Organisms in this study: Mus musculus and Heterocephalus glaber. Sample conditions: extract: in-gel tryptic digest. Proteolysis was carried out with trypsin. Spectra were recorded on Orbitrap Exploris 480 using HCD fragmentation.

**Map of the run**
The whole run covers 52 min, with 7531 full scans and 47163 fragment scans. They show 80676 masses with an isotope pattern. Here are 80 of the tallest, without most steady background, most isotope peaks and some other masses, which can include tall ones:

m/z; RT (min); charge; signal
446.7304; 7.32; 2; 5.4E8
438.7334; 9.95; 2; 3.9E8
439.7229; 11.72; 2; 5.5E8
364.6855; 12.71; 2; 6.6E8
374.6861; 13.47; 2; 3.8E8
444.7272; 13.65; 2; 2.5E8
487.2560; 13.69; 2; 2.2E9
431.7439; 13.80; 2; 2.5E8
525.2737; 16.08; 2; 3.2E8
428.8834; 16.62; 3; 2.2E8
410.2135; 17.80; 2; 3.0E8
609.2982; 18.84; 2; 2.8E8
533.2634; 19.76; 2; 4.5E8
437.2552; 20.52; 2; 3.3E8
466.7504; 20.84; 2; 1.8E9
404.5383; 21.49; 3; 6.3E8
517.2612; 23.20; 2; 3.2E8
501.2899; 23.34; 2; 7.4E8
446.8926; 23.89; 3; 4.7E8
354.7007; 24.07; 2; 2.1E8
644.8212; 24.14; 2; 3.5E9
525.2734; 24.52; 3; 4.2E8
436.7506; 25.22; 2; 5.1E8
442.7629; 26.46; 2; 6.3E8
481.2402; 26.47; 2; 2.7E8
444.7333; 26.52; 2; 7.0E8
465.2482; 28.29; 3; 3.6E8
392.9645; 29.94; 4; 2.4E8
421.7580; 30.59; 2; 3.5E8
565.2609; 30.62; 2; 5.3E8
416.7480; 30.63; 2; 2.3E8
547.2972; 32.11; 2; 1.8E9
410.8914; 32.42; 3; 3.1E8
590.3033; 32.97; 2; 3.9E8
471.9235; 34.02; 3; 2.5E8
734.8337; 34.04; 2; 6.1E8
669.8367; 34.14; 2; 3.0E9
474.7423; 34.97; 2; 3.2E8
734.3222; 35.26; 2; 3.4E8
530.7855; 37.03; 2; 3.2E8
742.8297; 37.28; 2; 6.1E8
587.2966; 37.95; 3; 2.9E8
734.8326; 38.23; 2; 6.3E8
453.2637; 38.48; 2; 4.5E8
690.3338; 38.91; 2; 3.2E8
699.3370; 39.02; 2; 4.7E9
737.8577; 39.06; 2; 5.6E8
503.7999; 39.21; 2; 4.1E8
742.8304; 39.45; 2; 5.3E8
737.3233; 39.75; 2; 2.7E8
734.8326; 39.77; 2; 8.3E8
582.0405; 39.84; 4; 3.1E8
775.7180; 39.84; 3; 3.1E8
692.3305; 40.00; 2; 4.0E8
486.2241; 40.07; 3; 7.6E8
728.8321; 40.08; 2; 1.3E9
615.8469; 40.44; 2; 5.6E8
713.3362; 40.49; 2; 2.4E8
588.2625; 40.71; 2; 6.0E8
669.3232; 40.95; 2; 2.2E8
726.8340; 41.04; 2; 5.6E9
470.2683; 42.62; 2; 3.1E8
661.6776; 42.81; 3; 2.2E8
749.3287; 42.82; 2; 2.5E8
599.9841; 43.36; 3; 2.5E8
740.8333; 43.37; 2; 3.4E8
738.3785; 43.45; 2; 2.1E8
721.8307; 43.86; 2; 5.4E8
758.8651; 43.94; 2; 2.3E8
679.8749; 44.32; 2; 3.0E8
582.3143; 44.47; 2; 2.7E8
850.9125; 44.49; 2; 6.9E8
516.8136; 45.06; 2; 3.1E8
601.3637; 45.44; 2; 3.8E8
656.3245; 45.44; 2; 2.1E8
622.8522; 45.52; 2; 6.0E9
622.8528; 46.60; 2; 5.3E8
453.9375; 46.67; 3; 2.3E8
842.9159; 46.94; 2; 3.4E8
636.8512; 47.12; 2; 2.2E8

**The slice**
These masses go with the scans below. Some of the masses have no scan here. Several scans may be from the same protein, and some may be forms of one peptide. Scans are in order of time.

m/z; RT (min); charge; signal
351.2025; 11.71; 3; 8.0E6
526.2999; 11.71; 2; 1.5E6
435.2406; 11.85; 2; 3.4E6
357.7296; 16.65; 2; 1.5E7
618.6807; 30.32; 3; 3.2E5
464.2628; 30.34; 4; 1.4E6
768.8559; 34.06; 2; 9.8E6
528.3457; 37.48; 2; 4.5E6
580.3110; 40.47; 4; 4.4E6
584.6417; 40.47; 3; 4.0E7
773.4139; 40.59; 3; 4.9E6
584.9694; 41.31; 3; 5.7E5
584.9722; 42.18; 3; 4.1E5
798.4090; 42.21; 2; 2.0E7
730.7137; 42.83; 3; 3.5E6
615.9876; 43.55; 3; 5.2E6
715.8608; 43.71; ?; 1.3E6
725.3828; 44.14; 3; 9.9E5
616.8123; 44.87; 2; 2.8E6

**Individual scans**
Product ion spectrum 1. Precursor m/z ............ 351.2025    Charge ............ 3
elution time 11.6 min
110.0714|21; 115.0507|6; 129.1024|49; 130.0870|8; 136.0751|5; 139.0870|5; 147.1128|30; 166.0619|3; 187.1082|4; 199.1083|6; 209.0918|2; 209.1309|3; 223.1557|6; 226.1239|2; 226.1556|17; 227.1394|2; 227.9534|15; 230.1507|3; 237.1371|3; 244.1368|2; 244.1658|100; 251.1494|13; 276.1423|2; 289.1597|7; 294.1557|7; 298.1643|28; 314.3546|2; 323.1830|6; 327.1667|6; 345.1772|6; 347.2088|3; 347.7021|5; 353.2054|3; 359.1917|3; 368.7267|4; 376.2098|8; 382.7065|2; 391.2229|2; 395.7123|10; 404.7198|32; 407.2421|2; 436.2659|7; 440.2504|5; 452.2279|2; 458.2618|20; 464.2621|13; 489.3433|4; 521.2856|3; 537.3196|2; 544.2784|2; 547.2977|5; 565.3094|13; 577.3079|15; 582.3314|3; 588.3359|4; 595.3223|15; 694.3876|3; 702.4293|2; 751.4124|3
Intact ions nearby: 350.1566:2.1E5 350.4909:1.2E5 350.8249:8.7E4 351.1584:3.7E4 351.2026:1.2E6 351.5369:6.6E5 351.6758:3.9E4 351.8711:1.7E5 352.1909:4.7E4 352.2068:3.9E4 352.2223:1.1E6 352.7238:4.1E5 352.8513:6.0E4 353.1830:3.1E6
Peptide: GGVHLTKDPK
Certainty: near certain
Competing matches: nothing close
Source protein: Succinate--CoA ligase [GDP-forming] subunit beta, mitochondrial (SUCLG2, A0A0P6K1Z4, Heterocephalus glaber)
Marked peaks: 244.1658: y2, 129.1024: y1-18, 404.7198: b8^2, 147.1128: y1, 110.0714: imm H, 458.2618: int(LTKD), 226.1556: y2-18, 251.1494: int(HL), 464.2621: b5, 565.3094: b6, 395.7123: b8-18^2, 130.0870: y1-17, 436.2659: a5, 294.1557: int(GVH), 327.1667: int(TKD-18), 115.0507: b2, 223.1557: int(HL-28), 345.1772: int(TKD), 547.2977: b6-18, 588.3359: y5, 347.2088: b7^2, 237.1371: int(VH), 230.1507: int(TK), 359.1917: y3, 407.2421: int(GVHL), 227.1394: y2-17

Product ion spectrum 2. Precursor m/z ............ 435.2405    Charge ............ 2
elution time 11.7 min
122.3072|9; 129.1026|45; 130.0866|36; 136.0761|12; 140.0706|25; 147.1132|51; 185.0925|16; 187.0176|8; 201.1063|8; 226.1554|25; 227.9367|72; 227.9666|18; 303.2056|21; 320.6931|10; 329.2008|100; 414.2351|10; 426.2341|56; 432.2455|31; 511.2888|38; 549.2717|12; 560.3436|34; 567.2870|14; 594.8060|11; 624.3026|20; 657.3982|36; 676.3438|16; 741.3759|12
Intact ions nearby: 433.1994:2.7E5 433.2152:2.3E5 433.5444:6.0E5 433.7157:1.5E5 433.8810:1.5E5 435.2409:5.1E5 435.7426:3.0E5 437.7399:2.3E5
Peptide: [-17.0265]-QTPKEGVK
Certainty: near certain
Competing matches: nothing close
Source protein: Succinate--CoA ligase [GDP-forming] subunit beta, mitochondrial (SUCLG2, A0A0P6K1Z4, Heterocephalus glaber)
Marked peaks: 329.2008: y6^2, 426.2341: prec-18^2, 147.1132: y1, 129.1026: y1-18, 511.2888: int(PKEGV), 657.3982: y6, 130.0866: y1-17, 560.3436: y5, 432.2455: y4, 226.1554: int(PK), 303.2056: y3, 624.3026: b6, 185.0925: a2, 567.2870: b5, 549.2717: b5-18, 320.6931: y6-17^2, 414.2351: y4-18

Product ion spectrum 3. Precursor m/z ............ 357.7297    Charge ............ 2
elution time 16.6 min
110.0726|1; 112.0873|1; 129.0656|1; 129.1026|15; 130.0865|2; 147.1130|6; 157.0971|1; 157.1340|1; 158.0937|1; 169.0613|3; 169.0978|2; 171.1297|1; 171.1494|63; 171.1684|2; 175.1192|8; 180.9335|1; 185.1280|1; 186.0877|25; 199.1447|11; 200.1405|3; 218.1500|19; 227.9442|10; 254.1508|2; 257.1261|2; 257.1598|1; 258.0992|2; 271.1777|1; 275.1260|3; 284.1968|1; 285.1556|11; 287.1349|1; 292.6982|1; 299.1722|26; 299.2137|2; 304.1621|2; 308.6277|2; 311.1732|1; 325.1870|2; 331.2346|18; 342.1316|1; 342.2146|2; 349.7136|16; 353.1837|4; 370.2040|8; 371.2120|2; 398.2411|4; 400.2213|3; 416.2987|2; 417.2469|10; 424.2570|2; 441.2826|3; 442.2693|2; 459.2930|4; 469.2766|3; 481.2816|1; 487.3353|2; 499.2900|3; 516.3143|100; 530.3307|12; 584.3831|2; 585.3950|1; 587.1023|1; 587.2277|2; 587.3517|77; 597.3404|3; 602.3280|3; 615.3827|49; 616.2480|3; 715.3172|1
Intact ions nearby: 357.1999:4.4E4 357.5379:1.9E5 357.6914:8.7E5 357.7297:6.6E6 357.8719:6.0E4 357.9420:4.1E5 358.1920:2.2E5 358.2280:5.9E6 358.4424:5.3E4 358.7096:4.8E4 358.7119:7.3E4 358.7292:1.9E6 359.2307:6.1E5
Peptide: VVGQLAK
Certainty: very likely
Competing matches: VVGQIAK (long shot)
I/L variants: identical fragment masses.
Source protein: Succinate--CoA ligase [GDP-forming] subunit beta, mitochondrial (SUCLG2, A0A0P6K1Z4, Heterocephalus glaber)
Marked peaks (first sequence): 516.3143: y5, 171.1494: a2, 615.3827: y6, 299.1722: int(GQL), 186.0877: int(GQ), 218.1500: y2, 331.2346: y3, 129.1026: y1-18, 199.1447: b2, 285.1556: int(VGQ), 147.1130: y1, 459.2930: y4, 398.2411: int(VGQL), 200.1405: y2-18, 441.2826: y4-18, 499.2900: y5-17, 442.2693: y4-17, 130.0865: y1-17, 185.1280: int(LA), 157.1340: int(LA-28), 158.0937: int(GQ-28), 157.0971: int(VG)
Probable co-eluting peptide: HHPEDVEPALRK, charge 4, m/z 357.69; its peaks: 275.1260: b2, 416.2987: y3, 487.3353: y4, 616.2480: b5, 715.3172: b6

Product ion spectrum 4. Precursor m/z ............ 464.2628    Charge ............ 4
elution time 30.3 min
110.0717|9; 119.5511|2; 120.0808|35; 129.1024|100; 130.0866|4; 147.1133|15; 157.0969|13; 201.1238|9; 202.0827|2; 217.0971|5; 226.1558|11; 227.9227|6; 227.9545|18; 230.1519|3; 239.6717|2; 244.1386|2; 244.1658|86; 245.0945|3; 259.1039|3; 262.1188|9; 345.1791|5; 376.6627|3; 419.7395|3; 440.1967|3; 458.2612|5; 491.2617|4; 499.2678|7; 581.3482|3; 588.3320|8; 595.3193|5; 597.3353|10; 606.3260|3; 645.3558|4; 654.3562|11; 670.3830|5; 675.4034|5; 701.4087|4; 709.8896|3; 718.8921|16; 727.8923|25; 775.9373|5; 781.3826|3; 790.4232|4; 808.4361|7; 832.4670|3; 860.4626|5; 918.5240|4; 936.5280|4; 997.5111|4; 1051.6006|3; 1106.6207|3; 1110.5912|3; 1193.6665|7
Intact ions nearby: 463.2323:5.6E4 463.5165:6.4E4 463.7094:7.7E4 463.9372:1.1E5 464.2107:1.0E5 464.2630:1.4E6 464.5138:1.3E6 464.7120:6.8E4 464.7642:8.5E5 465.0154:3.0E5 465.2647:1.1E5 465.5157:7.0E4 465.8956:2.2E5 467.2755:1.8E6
Against scan 1, this peptide measures about 802.44 Da heavier. Shared peaks include that scan's y1, y2 and y5.
Peptide: GVFNSGLKGGVHLTKDPK
Certainty: near certain
Competing matches: nothing close
Source protein: Succinate--CoA ligase [GDP-forming] subunit beta, mitochondrial (SUCLG2, A0A0P6K1Z4, Heterocephalus glaber)
Marked peaks: 129.1024: a2, 244.1658: y2, 120.0808: imm F, 147.1133: y1, 157.0969: b2, 226.1558: y2-18, 110.0717: imm H, 262.1188: int(FN), 588.3320: y5, 860.4626: b9, 458.2612: int(LTKD), 775.9373: y15^2, 675.4034: y13^2, 345.1791: int(TKD), 130.0866: y1-17, 701.4087: y6, 1051.6006: y10, 581.3482: y11-18^2, 230.1519: int(TK), 419.7395: y7^2, 259.1039: int(NSG), 832.4670: a9, 202.0827: int(NS)

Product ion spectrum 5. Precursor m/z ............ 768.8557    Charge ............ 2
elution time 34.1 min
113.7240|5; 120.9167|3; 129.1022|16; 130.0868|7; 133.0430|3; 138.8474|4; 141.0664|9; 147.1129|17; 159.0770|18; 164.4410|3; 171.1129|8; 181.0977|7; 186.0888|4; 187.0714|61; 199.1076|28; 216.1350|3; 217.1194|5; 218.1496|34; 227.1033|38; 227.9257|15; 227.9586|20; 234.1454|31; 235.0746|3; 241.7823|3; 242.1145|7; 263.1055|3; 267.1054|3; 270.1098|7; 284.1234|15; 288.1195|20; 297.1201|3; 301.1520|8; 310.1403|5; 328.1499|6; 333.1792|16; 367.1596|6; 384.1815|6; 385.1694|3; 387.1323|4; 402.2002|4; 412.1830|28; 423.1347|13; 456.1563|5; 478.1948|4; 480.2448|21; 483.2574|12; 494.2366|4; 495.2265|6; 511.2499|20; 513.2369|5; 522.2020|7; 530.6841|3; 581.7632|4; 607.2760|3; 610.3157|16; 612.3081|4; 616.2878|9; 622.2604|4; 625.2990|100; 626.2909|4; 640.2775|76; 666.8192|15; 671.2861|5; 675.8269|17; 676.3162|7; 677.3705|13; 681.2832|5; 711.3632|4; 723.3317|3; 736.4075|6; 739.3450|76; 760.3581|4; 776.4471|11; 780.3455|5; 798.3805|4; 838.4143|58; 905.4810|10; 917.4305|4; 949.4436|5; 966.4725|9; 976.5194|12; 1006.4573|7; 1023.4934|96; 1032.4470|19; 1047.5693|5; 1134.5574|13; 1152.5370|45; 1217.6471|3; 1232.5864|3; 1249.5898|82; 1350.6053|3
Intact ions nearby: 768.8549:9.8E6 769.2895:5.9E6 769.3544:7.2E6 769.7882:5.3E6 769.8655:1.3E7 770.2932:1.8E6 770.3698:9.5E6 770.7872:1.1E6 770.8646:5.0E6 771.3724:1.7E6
Peptide: GETPEGQVVC[+57.0215]FDAK
Certainty: near certain
Competing matches: nothing close
Source protein: Succinate--CoA ligase [GDP-forming] subunit beta, mitochondrial (SUCLG2, A0A0P6K1Z4, Heterocephalus glaber)
Marked peaks: 625.2990: y11^2, 1023.4934: y9, 1249.5898: y11, 640.2775: y5, 739.3450: y6, 187.0714: b2, 838.4143: y7, 1152.5370: y10, 227.1033: int(PE), 218.1496: y2, 412.1830: int(PEGQ), 199.1076: int(TP), 480.2448: y4, 511.2499: int(PEGQV), 288.1195: b3, 159.0770: a2, 147.1129: y1, 675.8269: y12^2, 610.3157: int(PEGQVV), 333.1792: y3, 129.1022: y1-18, 284.1234: int(PEG), 666.8192: y12-18^2, 423.1347: int(C[+57.0215]FD), 966.4725: y8, 616.2878: y11-18^2, 171.1129: int(TP-28), 270.1098: b3-18, 130.0868: y1-17, 181.0977: int(TP-18), 522.2020: int(VC[+57.0215]FD), 328.1499: int(ETP), 367.1596: b4-18, 310.1403: int(ETP-18), 681.2832: b7-18, 949.4436: y8-17, 186.0888: int(GQ), 622.2604: y5-18, 385.1694: b4, 133.0430: imm C(cam), 263.1055: int(FD)

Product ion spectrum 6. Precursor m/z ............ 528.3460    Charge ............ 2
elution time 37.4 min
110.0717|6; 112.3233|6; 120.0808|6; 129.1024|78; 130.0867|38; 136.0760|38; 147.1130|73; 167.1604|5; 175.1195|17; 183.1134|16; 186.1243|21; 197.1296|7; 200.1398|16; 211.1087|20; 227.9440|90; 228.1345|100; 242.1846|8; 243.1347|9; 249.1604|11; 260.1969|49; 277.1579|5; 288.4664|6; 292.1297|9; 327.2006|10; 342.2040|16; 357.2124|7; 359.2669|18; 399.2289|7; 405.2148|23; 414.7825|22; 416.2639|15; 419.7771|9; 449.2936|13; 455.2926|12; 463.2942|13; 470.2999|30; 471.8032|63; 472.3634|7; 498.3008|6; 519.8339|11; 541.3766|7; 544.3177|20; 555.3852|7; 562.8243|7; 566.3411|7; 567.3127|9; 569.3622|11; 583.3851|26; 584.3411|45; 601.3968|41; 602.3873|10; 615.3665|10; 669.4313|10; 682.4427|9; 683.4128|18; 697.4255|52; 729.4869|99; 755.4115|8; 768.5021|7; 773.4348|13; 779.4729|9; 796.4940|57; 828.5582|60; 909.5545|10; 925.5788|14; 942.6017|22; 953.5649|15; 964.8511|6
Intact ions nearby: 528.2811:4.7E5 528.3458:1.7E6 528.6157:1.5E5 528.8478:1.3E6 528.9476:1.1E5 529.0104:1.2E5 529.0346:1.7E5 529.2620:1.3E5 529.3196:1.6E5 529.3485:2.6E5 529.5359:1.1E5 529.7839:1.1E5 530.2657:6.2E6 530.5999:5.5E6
Peptide: LNVKEIVLK
Certainty: near certain
Competing matches: nothing close
Source protein: Succinate--CoA ligase [GDP-forming] subunit beta, mitochondrial (SUCLG2, A0A0P6K1Z4, Heterocephalus glaber)
Marked peaks: 228.1345: b2, 729.4869: y6, 129.1024: y1-18, 147.1130: y1, 471.8032: y8^2, 828.5582: y7, 796.4940: b7, 697.4255: b6, 260.1969: y2, 584.3411: b5, 601.3968: y5, 130.0867: y1-17, 470.2999: int(VKEI), 583.3851: y5-18, 414.7825: y7^2, 942.6017: y8, 211.1087: b2-17, 359.2669: y3, 342.2040: int(EIV), 200.1398: a2, 925.5788: y8-17, 463.2942: y8-17^2, 519.8339: prec-17^2, 327.2006: b3, 669.4313: a6, 779.4729: b7-17, 243.1347: int(EI), 567.3127: b5-17, 242.1846: y2-18, 357.2124: int(VKE), 768.5021: a7

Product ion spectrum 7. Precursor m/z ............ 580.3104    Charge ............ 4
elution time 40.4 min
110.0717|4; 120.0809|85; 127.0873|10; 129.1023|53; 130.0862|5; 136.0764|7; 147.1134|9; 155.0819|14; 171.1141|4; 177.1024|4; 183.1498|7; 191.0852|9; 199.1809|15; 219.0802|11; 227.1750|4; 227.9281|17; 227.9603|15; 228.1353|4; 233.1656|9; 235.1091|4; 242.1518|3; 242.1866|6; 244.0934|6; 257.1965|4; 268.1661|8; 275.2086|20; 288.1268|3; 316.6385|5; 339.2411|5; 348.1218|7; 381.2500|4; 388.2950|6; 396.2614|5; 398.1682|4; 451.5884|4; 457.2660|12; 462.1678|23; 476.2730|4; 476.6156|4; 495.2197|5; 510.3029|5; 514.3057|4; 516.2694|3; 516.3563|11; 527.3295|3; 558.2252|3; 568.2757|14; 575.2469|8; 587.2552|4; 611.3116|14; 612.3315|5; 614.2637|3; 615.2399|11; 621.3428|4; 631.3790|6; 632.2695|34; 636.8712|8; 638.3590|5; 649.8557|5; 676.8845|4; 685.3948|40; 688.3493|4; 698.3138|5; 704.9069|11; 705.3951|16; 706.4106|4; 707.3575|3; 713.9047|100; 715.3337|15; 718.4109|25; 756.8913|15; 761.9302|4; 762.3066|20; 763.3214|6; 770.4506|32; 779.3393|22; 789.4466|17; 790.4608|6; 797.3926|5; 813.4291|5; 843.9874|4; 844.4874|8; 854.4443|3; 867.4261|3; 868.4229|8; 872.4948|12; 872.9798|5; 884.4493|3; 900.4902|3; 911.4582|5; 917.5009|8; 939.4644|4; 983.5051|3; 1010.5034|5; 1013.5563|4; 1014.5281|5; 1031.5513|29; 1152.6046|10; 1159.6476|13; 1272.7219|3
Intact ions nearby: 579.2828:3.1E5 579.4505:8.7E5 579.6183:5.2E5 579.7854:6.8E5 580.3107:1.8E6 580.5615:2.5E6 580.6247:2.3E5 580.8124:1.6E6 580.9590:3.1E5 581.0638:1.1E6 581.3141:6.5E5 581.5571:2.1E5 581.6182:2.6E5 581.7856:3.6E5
Peptide: M[+15.9949]AENLGFLGPLKNQASDQIKK
Certainty: near certain
Competing matches: nothing close
Source protein: Succinate--CoA ligase [GDP-forming] subunit beta, mitochondrial (SUCLG2, A0A0P6K1Z4, Heterocephalus glaber)
Marked peaks: 713.9047: y13^2, 120.0809: imm F, 129.1023: y1-18, 685.3948: y12^2, 632.2695: b6, 770.4506: y14^2, 1031.5513: y9, 718.4109: y6, 462.1678: b4, 779.3393: b7, 275.2086: y2, 762.3066: b7-17, 789.4466: y7, 705.3951: y13-17^2, 756.8913: b14-17^2, 568.2757: b6-64, 155.0819: b2-64, 1159.6476: y10, 457.2660: y12^3, 872.4948: y16^2, 219.0802: b2, 516.3563: y4, 615.2399: b6-17, 704.9069: y13-18^2, 147.1134: y1, 191.0852: a2, 268.1661: int(LGP), 844.4874: y15^2 M+1, 575.2469: b5, 636.8712: y11^2, 917.5009: y8, 348.1218: b3, 244.0934: int(EN), 631.3790: y5, 388.2950: y3, 242.1866: int(LK), 339.2411: int(PLK), 1014.5281: y9-17, 396.2614: int(GPLK), 130.0862: y1-17, 398.1682: b4-64, 761.9302: y14-17^2, 676.8845: y12-17^2, 843.9874: y15^2, 257.1965: y2-18, 476.2730: y13^3, 171.1141: int(LG), 228.1353: int(NL), 381.2500: int(LGPL), 242.1518: int(QI), 558.2252: b5-17, 614.2637: b6-18, 1272.7219: y11, 900.4902: y8-17
Probable co-eluting peptide: LIDADTTAAAWPHMAR, charge 3, m/z 580.63; its peaks: 227.1750: b2, 611.3116: y5, 797.3926: y6, 868.4229: y7, 939.4644: y8, 1010.5034: y9

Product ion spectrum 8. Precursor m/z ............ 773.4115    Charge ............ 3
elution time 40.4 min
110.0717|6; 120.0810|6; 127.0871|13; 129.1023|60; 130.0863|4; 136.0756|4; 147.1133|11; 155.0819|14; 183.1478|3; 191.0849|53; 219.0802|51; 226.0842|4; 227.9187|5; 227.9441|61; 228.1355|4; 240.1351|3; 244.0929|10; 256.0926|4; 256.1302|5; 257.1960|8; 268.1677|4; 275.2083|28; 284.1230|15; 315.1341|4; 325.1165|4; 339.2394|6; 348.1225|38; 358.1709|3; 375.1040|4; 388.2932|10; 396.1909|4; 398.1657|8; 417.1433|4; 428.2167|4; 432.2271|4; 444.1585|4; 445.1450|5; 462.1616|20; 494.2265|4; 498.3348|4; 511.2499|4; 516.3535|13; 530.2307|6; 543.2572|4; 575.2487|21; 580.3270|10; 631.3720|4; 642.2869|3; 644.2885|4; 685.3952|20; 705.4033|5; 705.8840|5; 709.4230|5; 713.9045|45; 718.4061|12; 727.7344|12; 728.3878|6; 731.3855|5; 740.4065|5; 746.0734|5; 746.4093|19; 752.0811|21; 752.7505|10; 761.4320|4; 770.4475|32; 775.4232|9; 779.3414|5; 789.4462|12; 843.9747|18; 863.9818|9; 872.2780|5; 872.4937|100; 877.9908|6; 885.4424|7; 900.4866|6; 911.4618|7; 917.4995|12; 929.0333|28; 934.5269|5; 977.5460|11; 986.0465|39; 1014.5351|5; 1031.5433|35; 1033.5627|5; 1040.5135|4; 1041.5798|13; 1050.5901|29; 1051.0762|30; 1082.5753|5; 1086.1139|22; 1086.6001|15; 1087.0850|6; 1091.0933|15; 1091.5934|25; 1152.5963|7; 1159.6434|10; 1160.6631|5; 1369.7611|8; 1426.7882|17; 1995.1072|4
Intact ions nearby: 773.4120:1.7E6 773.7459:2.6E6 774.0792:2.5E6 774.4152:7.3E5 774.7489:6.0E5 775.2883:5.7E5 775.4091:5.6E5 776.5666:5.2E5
Same neutral mass as scan 7, in a different charge state and at about the same time. Shared peaks include scan 7's y8, y9, y10, y12^2, y13^2, y14^2, y15^2 and y16^2.
Peptide: M[+15.9949]AENLGFLGPLKNQASDQIKK
Certainty: near certain
Competing matches: nothing close
Source protein: Succinate--CoA ligase [GDP-forming] subunit beta, mitochondrial (SUCLG2, A0A0P6K1Z4, Heterocephalus glaber)
Marked peaks: 872.4937: y16^2, 129.1023: y1-18, 191.0849: a2, 219.0802: b2, 713.9045: y13^2, 986.0465: y18^2, 348.1225: b3, 1031.5433: y9, 770.4475: y14^2, 1050.5901: y19^2, 275.2083: y2, 929.0333: y17^2, 1086.1139: y20^2, 575.2487: b5, 752.0811: prec-64^3, 685.3952: y12^2, 462.1616: b4, 843.9747: y15^2, 1426.7882: y13, 284.1230: b3-64, 155.0819: b2-64, 516.3535: y4, 1041.5798: y19-18^2, 789.4462: y7, 718.4061: y6, 917.4995: y8, 977.5460: y18-17^2, 147.1133: y1, 1159.6434: y10, 580.3270: y10^2, 244.0929: int(EN), 388.2932: y3, 863.9818: y16-17^2, 257.1960: y2-18, 398.1657: b4-64, 1369.7611: y12, 885.4424: b9-64, 339.2394: int(PLK), 900.4866: y8-17, 120.0810: imm F, 705.4033: y13-17^2, 779.3414: b7, 1014.5351: y9-17, 445.1450: b4-17, 511.2499: b5-64, 226.0842: int(EN-18), 432.2271: int(NLGF), 228.1355: int(NL), 130.0863: y1-17, 761.4320: y14-18^2, 631.3720: y5, 444.1585: b4-18, 268.1677: int(LGP), 428.2167: int(AENL)

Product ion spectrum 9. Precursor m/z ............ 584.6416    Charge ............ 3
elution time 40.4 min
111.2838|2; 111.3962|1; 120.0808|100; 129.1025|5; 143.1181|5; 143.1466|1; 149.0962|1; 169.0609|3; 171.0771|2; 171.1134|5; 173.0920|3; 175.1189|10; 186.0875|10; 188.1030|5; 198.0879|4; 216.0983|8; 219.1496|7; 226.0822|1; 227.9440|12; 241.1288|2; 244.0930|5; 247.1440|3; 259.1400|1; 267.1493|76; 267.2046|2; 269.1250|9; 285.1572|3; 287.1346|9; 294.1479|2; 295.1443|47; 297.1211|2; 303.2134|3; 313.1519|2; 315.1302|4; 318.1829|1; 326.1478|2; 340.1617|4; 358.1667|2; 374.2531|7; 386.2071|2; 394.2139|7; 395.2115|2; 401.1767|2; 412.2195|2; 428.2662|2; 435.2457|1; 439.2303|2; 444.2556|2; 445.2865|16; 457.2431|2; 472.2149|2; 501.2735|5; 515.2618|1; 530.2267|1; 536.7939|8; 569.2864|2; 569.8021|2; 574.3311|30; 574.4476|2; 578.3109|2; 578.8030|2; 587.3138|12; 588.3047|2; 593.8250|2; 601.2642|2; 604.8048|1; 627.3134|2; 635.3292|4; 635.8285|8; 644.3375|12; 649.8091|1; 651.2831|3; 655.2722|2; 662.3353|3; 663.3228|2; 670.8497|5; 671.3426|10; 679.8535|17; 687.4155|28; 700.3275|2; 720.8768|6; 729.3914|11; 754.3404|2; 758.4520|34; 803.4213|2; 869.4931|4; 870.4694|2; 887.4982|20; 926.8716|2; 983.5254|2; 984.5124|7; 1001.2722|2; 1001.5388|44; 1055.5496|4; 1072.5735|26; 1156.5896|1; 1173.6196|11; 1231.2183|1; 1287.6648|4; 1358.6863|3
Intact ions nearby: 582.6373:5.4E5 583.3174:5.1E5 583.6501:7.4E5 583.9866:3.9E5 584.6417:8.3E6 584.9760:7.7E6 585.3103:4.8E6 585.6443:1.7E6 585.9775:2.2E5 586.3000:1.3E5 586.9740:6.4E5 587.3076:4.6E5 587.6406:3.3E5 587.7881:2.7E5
Peptide: FFVANTANEALEAAKR
Certainty: near certain
Competing matches: nothing close
Source protein: Succinate--CoA ligase [GDP-forming] subunit beta, mitochondrial (SUCLG2, A0A0P6K1Z4, Heterocephalus glaber)
Marked peaks: 120.0808: imm F, 267.1493: a2, 295.1443: b2, 1001.5388: y9, 758.4520: y7, 574.3311: y5, 687.4155: y6, 1072.5735: y10, 887.4982: y8, 679.8535: y13^2, 445.2865: y4, 587.3138: y11^2, 644.3375: y12^2, 729.3914: y14^2, 1173.6196: y11, 671.3426: y13-17^2, 186.0875: int(AN), 175.1189: y1, 287.1346: int(ANT), 269.1250: int(ANT-18), 216.0983: int(NT), 635.8285: y12-17^2, 536.7939: y10^2, 394.2139: b3, 219.1496: int(FV-28), 374.2531: y3, 984.5124: y9-17, 720.8768: y14-17^2, 501.2735: y9^2, 171.1134: int(VA), 143.1181: int(VA-28), 244.0930: int(NE), 188.1030: int(NT-28), 670.8497: y13-18^2, 635.3292: y12-18^2, 869.4931: y8-18, 315.1302: int(ANE), 1055.5496: y10-17, 198.0879: int(NT-18), 1287.6648: y12, 1358.6863: y13, 662.3353: b6-18, 285.1572: int(VAN), 303.2134: y2, 247.1440: int(FV), 173.0920: int(TA), 578.8030: y11-17^2, 578.3109: y11-18^2, 663.3228: b6-17, 983.5254: y9-18, 428.2662: y4-17, 444.2556: y8^2, 297.1211: int(ANE-18), 870.4694: y8-17, 401.1767: int(NTAN), 318.1829: int(FVA), 435.2457: y8-18^2, 1156.5896: y11-17, 226.0822: int(NE-18)

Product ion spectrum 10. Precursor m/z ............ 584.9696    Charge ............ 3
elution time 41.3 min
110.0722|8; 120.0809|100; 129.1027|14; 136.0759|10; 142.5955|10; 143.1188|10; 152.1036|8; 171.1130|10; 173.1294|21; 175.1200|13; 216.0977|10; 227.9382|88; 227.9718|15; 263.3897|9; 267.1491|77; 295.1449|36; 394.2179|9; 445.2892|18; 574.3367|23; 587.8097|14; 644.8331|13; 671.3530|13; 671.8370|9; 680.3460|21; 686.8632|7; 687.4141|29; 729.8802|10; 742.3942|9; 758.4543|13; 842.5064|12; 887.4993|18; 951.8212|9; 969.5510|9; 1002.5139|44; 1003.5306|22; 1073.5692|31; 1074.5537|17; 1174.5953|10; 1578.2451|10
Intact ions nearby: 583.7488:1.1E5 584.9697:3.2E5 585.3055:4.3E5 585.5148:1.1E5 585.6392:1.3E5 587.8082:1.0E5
Compared with scan 9, this peptide measures about 0.98 Da heavier. Shared peaks include that scan's b2, b3, y1, y4, y5, y6, y7 and y8. Moved by the same mass, divided by the ion's charge: that scan's y9 to 1002.5139, y10 to 1073.5692, y11 to 1174.5953, y11^2 to 587.8097, y12^2 to 644.8331.
Peptide: FFVANTAN[+0.9840]EALEAAKR
Certainty: near certain
Competing matches: nothing close
Source protein: Succinate--CoA ligase [GDP-forming] subunit beta, mitochondrial (SUCLG2, A0A0P6K1Z4, Heterocephalus glaber)
Marked peaks: 120.0809: imm F, 267.1491: a2, 1002.5139: y9, 295.1449: b2, 1073.5692: y10, 687.4141: y6, 574.3367: y5, 680.3460: b6, 445.2892: y4, 887.4993: y8, 587.8097: y11^2, 175.1200: y1, 644.8331: y12^2, 758.4543: y7, 671.3530: y13-18^2, 171.1130: int(VA), 729.8802: y14^2, 216.0977: int(NT), 143.1188: int(VA-28), 1174.5953: y11, 671.8370: y13-17^2, 394.2179: b3

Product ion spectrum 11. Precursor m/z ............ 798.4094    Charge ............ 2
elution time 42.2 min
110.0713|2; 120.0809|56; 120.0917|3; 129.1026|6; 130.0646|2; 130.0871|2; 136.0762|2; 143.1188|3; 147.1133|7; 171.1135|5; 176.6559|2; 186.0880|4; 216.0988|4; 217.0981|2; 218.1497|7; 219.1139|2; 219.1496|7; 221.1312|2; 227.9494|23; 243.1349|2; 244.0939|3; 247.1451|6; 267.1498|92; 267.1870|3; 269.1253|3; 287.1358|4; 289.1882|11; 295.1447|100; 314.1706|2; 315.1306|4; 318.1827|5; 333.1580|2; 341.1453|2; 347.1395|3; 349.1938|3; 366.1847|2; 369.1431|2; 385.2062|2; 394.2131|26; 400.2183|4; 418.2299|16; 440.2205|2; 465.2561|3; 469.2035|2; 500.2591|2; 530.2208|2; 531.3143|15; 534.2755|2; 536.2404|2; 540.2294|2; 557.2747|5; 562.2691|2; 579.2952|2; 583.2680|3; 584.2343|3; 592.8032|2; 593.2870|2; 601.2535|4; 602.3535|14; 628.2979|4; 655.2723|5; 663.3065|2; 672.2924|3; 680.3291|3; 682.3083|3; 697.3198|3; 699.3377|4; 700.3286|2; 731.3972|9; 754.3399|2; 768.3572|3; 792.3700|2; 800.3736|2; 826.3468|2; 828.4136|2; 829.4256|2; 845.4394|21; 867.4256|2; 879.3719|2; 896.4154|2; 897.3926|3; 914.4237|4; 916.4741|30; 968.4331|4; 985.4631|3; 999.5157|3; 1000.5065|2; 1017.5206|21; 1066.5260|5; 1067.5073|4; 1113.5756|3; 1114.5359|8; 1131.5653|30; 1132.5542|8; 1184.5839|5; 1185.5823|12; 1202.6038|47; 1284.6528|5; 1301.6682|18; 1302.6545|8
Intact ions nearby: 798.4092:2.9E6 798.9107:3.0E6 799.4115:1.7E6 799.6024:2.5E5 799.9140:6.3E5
Relative to scan 9, this peptide measures about 156.10 Da lighter. The peaks in common include that scan's b2 and b3. Shifted by that mass: that scan's y2 to 147.1133 (y1 here), y3 to 218.1497 (y2 here), y4 to 289.1882 (y3 here), y5 to 418.2299 (y4 here), y6 to 531.3143 (y5 here).
Peptide: FFVANTANEALEAAK
Certainty: near certain
Competing matches: nothing close
Source protein: Succinate--CoA ligase [GDP-forming] subunit beta, mitochondrial (SUCLG2, A0A0P6K1Z4, Heterocephalus glaber)
Marked peaks: 295.1447: b2, 267.1498: a2, 120.0809: imm F, 1202.6038: y12, 916.4741: y9, 1131.5653: y11, 394.2131: b3, 1017.5206: y10, 845.4394: y8, 1301.6682: y13, 418.2299: y4, 531.3143: y5, 602.3535: y6, 1185.5823: y12-17, 289.1882: y3, 731.3972: y7, 1114.5359: y11-17, 218.1497: y2, 147.1133: y1, 219.1496: int(FV-28), 129.1026: y1-18, 247.1451: int(FV), 557.2747: y11-18^2, 171.1135: int(VA), 1284.6528: y13-17, 318.1827: int(FVA), 1184.5839: y12-18, 400.2183: y4-18, 186.0880: int(AN), 315.1306: int(ANE), 287.1358: int(ANT), 216.0988: int(NT), 244.0939: int(NE), 269.1253: int(ANT-18), 999.5157: y10-18, 465.2561: b4, 143.1188: int(VA-28), 593.2870: y12-17^2, 130.0871: y1-17, 663.3065: b6-17, 1000.5065: y10-17, 828.4136: y8-17, 500.2591: y10-18^2, 592.8032: y12-18^2, 385.2062: int(ALEA), 243.1349: int(LE), 579.2952: b5, 562.2691: b5-17, 314.1706: int(EAL)

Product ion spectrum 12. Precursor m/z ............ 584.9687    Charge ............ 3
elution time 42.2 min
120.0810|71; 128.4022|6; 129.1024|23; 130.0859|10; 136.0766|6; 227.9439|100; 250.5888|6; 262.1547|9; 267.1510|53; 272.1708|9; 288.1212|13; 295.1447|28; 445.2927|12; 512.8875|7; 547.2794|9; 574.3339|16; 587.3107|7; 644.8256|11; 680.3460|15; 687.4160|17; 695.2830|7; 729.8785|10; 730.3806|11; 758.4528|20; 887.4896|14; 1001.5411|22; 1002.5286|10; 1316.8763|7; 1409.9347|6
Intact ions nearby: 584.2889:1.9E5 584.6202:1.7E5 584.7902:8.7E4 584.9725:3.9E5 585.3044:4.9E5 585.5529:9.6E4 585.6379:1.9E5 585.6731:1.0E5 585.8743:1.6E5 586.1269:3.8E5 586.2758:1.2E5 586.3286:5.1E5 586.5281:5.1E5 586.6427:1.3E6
The same precursor as scan 10. A modification may sit on another residue here, which would move the fragments between the two sites. The peaks in common include scan 10's b2, y4, y5, y6, y7, y8, y12^2 and y14^2.
Peptide: FFVAN[+0.9840]TANEALEAAKR
Certainty: near certain
Competing matches: nothing close
Source protein: Succinate--CoA ligase [GDP-forming] subunit beta, mitochondrial (SUCLG2, A0A0P6K1Z4, Heterocephalus glaber)
Marked peaks: 120.0810: imm F, 267.1510: a2, 295.1447: b2, 1001.5411: y9, 758.4528: y7, 687.4160: y6, 574.3339: y5, 680.3460: y13^2, 887.4896: y8, 288.1212: int(AN[+0.9840]T), 445.2927: y4, 644.8256: y12^2, 730.3806: y14^2 M+1, 729.8785: y14^2, 587.3107: y11^2

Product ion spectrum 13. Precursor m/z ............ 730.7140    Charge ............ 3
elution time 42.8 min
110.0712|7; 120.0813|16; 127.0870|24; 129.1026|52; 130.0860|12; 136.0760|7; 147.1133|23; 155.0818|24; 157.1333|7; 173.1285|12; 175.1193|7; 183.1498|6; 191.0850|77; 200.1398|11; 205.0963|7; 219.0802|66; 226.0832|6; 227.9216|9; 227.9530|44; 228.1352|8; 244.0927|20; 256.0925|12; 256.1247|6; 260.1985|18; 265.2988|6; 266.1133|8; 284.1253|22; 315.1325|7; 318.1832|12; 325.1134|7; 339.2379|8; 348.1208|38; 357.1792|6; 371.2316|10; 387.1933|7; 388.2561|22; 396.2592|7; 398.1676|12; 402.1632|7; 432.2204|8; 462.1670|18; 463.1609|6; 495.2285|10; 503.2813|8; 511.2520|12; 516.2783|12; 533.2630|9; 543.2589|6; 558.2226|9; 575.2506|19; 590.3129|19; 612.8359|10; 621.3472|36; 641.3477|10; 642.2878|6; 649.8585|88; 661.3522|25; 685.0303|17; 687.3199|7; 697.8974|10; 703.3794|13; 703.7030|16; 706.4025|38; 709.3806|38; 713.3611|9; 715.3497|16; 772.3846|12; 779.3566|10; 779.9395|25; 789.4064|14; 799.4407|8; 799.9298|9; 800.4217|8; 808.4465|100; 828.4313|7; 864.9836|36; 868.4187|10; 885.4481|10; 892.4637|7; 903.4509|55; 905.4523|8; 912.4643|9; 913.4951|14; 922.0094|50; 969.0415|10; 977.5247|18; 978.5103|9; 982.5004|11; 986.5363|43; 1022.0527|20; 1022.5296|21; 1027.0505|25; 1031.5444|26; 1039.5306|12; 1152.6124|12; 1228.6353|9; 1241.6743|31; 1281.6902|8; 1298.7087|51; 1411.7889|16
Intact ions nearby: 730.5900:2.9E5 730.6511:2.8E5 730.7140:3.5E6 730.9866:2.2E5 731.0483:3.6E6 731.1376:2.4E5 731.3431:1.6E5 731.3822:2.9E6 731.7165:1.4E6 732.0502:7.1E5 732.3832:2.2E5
Against scan 7, the neutral mass is about 128.09 Da lighter. The peaks in common include that scan's b2, b3, b4, b5 and y1. Moved by the same mass: scan 7's y3 to 260.1985 (y2 here), y4 to 388.2561 (y3 here), y5 to 503.2813 (y4 here), y6 to 590.3129 (y5 here), y7 to 661.3522 (y6 here).
Peptide: M[+15.9949]AENLGFLGPLKNQASDQIK
Certainty: near certain
Competing matches: nothing close
Source protein: Succinate--CoA ligase [GDP-forming] subunit beta, mitochondrial (SUCLG2, A0A0P6K1Z4, Heterocephalus glaber)
Marked peaks: 808.4465: y15^2, 649.8585: y12^2, 191.0850: a2, 219.0802: b2, 903.4509: y8, 129.1026: y1-18, 1298.7087: y12, 922.0094: y17^2, 986.5363: y18^2, 706.4025: y13^2, 348.1208: b3, 709.3806: prec-64^3, 621.3472: y11^2, 864.9836: y16^2, 1241.6743: y11, 1031.5444: y9, 661.3522: y6, 779.9395: y14^2, 155.0818: b2-64, 147.1133: y1, 388.2561: y3, 284.1253: b3-64, 1022.5296: b19^2, 244.0927: int(EN), 1022.0527: y19^2, 590.3129: y5, 575.2506: b5, 462.1670: b4, 977.5247: y18-18^2, 260.1985: y2, 1411.7889: y13, 120.0813: imm F, 913.4951: y17-17^2, 789.4064: y7, 772.3846: y7-17, 398.1676: b4-64, 511.2520: b5-64, 318.1832: int(LGF), 516.2783: y9^2, 130.0860: y1-17, 200.1398: int(NL-28), 982.5004: b10-64, 371.2316: y3-17, 885.4481: y8-18, 641.3477: y12-17^2, 612.8359: y11-17^2, 697.8974: y13-17^2, 799.9298: y15-17^2, 558.2226: b5-17, 339.2379: int(PLK), 503.2813: y4, 228.1352: int(NL), 799.4407: y15-18^2, 1281.6902: y12-17, 828.4313: b8-64, 315.1325: int(AEN), 402.1632: int(QASD), 396.2592: int(GPLK), 205.0963: int(GF), 226.0832: int(EN-18), 357.1792: int(ENL)

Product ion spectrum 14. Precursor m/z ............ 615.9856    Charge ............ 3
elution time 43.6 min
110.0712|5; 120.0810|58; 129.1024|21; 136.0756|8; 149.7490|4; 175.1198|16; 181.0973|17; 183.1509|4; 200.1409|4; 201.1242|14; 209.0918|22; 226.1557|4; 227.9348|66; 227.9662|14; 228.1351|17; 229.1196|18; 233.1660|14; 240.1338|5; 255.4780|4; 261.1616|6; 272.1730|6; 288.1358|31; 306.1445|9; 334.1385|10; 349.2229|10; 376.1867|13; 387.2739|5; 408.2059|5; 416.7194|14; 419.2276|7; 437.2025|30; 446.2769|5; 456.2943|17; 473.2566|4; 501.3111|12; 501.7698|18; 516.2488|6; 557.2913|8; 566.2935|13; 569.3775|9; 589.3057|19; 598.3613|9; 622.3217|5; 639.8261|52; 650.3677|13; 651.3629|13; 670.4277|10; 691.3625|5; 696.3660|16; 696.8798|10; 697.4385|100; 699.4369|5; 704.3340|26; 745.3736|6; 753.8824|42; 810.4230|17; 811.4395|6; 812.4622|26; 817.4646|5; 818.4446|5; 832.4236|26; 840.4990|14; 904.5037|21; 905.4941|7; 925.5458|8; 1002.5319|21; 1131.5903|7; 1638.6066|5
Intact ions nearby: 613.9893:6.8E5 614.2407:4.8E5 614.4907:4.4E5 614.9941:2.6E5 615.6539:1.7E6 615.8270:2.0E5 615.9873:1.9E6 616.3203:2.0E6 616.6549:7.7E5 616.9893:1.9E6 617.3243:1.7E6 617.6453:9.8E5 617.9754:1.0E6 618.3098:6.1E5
Peptide: EPIDIFEGIKDSQAQR
Certainty: near certain
Competing matches: nothing close
Source protein: Succinate--CoA ligase [GDP-forming] subunit beta, mitochondrial (SUCLG2, A0A0P6K1Z4, Heterocephalus glaber)
Marked peaks: 120.0810: imm F, 639.8261: y11^2, 753.8824: y13^2, 437.2025: b4-18, 704.3340: y6, 832.4236: y7, 209.0918: b2-18, 1002.5319: y9, 589.3057: y5, 501.7698: y9^2, 229.1196: int(ID), 810.4230: y14^2, 696.3660: y12^2, 175.1198: y1, 416.7194: y7^2, 201.1242: int(ID-28), 233.1660: int(IF-28), 566.2935: y10^2, 376.1867: int(DIF), 334.1385: int(FEG), 557.2913: y10-18^2, 1131.5903: y10, 261.1616: int(IF), 745.3736: y13-17^2, 408.2059: y7-17^2, 473.2566: y8^2
Probable co-eluting peptide: GGIVSM[+15.9949]TLPIAR, charge 2, m/z 615.85; its peaks: 228.1351: b3, 456.2943: y4, 569.3775: y5, 670.4277: y6, 817.4646: y7

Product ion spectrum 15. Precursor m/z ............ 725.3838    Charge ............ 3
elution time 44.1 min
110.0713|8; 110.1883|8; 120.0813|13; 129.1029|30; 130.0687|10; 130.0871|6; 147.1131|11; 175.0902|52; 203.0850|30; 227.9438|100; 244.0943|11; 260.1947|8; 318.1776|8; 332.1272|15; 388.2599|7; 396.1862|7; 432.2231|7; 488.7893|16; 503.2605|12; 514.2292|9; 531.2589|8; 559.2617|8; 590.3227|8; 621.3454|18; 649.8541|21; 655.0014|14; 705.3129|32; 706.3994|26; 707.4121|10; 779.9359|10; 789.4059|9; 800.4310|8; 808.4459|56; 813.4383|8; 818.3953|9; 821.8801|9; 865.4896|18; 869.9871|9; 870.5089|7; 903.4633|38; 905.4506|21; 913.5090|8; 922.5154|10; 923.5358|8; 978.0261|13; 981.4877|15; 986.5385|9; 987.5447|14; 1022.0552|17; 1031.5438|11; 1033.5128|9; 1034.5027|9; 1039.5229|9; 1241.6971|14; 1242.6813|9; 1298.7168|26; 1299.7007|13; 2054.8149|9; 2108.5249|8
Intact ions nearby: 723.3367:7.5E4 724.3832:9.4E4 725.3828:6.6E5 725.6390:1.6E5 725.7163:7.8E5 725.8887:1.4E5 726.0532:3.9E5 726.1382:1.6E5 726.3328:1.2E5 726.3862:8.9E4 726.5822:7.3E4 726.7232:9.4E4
Compared with scan 13, the neutral mass is about 15.99 Da lighter. The peaks in common include that scan's y11^2, y12, y12^2, y13^2, y14^2, y15^2, y18^2 and y19^2. Moved by the same mass: that scan's b2 to 203.0850, b3 to 332.1272, b5 to 559.2617.
Peptide: MAENLGFLGPLKNQASDQIK
Certainty: near certain
Competing matches: nothing close
Source protein: Succinate--CoA ligase [GDP-forming] subunit beta, mitochondrial (SUCLG2, A0A0P6K1Z4, Heterocephalus glaber)
Marked peaks: 808.4459: y15^2, 175.0902: a2, 903.4633: y8, 203.0850: b2, 129.1029: y1-18, 1298.7168: y12, 706.3994: y13^2, 649.8541: y12^2, 621.3454: y11^2, 1022.0552: y19^2, 332.1272: b3, 1241.6971: y11, 120.0813: imm F, 978.0261: y18-17^2, 244.0943: int(EN), 147.1131: y1, 1031.5438: y9, 779.9359: y14^2, 986.5385: y18^2, 789.4059: y7, 260.1947: y2, 913.5090: y17-17^2, 531.2589: a5, 590.3227: y5, 559.2617: b5, 432.2231: int(NLGF), 388.2599: y3, 130.0871: y1-17

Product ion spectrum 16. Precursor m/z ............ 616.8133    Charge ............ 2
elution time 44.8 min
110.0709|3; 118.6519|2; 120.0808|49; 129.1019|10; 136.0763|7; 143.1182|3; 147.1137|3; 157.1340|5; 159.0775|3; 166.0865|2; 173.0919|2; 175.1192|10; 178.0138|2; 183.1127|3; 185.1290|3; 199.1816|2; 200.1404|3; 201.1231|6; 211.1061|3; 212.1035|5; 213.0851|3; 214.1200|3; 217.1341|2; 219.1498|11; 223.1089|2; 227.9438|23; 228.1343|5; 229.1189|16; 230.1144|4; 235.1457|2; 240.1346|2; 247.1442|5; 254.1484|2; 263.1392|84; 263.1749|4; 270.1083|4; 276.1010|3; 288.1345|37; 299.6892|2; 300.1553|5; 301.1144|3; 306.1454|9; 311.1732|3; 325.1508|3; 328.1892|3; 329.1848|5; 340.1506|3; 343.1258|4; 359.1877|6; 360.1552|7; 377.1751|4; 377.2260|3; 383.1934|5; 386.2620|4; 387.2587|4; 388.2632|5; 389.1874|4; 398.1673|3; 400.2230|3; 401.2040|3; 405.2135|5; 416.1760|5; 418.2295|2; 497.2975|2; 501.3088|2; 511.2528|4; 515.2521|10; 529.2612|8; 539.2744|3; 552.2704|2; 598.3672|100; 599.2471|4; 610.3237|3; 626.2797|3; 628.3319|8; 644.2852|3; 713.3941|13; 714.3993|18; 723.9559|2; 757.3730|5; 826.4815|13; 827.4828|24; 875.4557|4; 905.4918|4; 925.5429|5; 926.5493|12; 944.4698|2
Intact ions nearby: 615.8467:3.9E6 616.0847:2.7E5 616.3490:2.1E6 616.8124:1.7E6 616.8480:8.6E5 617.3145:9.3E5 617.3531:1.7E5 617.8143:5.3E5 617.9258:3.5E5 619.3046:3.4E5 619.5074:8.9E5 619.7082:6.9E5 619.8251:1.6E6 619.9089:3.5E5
Peptide: IDATQVEVNPF
Certainty: near certain
Competing matches: nothing close
Source protein: Succinate--CoA ligase [GDP-forming] subunit beta, mitochondrial (SUCLG2, A0A0P6K1Z4, Heterocephalus glaber)
Marked peaks: 263.1392: y2, 120.0808: imm F, 229.1189: b2, 529.2612: b5, 628.3319: b6, 360.1552: y3-17, 201.1231: a2, 383.1934: b4-18, 757.3730: b7, 416.1760: int(DATQ), 300.1553: b3, 329.1848: int(TQV), 511.2528: b5-18, 610.3237: b6-18, 401.2040: b4, 328.1892: int(VEV), 311.1732: int(VNP), 211.1061: b2-18, 166.0865: y1

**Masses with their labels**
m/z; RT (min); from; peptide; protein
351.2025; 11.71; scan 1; GGVHLTKDPK; SUCLG2
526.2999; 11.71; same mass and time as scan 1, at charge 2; GGVHLTKDPK; SUCLG2
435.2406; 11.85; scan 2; [-17.0265]-QTPKEGVK; SUCLG2
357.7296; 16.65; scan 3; VVGQLAK; SUCLG2
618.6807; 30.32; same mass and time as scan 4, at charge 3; GVFNSGLKGGVHLTKDPK; SUCLG2
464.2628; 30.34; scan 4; GVFNSGLKGGVHLTKDPK; SUCLG2
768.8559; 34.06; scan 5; GETPEGQVVC[+57.0215]FDAK; SUCLG2
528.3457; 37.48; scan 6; LNVKEIVLK; SUCLG2
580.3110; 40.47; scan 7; M[+15.9949]AENLGFLGPLKNQASDQIKK; SUCLG2
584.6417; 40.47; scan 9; FFVANTANEALEAAKR; SUCLG2
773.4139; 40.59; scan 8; M[+15.9949]AENLGFLGPLKNQASDQIKK; SUCLG2
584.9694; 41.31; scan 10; FFVANTAN[+0.9840]EALEAAKR; SUCLG2
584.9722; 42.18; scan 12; FFVAN[+0.9840]TANEALEAAKR; SUCLG2
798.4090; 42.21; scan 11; FFVANTANEALEAAK; SUCLG2
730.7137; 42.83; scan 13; M[+15.9949]AENLGFLGPLKNQASDQIK; SUCLG2
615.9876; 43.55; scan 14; EPIDIFEGIKDSQAQR; SUCLG2
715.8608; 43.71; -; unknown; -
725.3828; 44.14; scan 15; MAENLGFLGPLKNQASDQIK; SUCLG2
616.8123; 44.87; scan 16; IDATQVEVNPF; SUCLG2

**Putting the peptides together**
- Scans 1, 2, 3, 4, 5, 6, 7, 8, 9, 10, 11, 12, 13, 14, 15 and 16: 12 peptides of Succinate--CoA ligase [GDP-forming] subunit beta, mitochondrial (SUCLG2, A0A0P6K1Z4, Heterocephalus glaber). These scans cover residues 59-83, 94-118, 129-136, 191-227 and 235-259 of its 432 residues.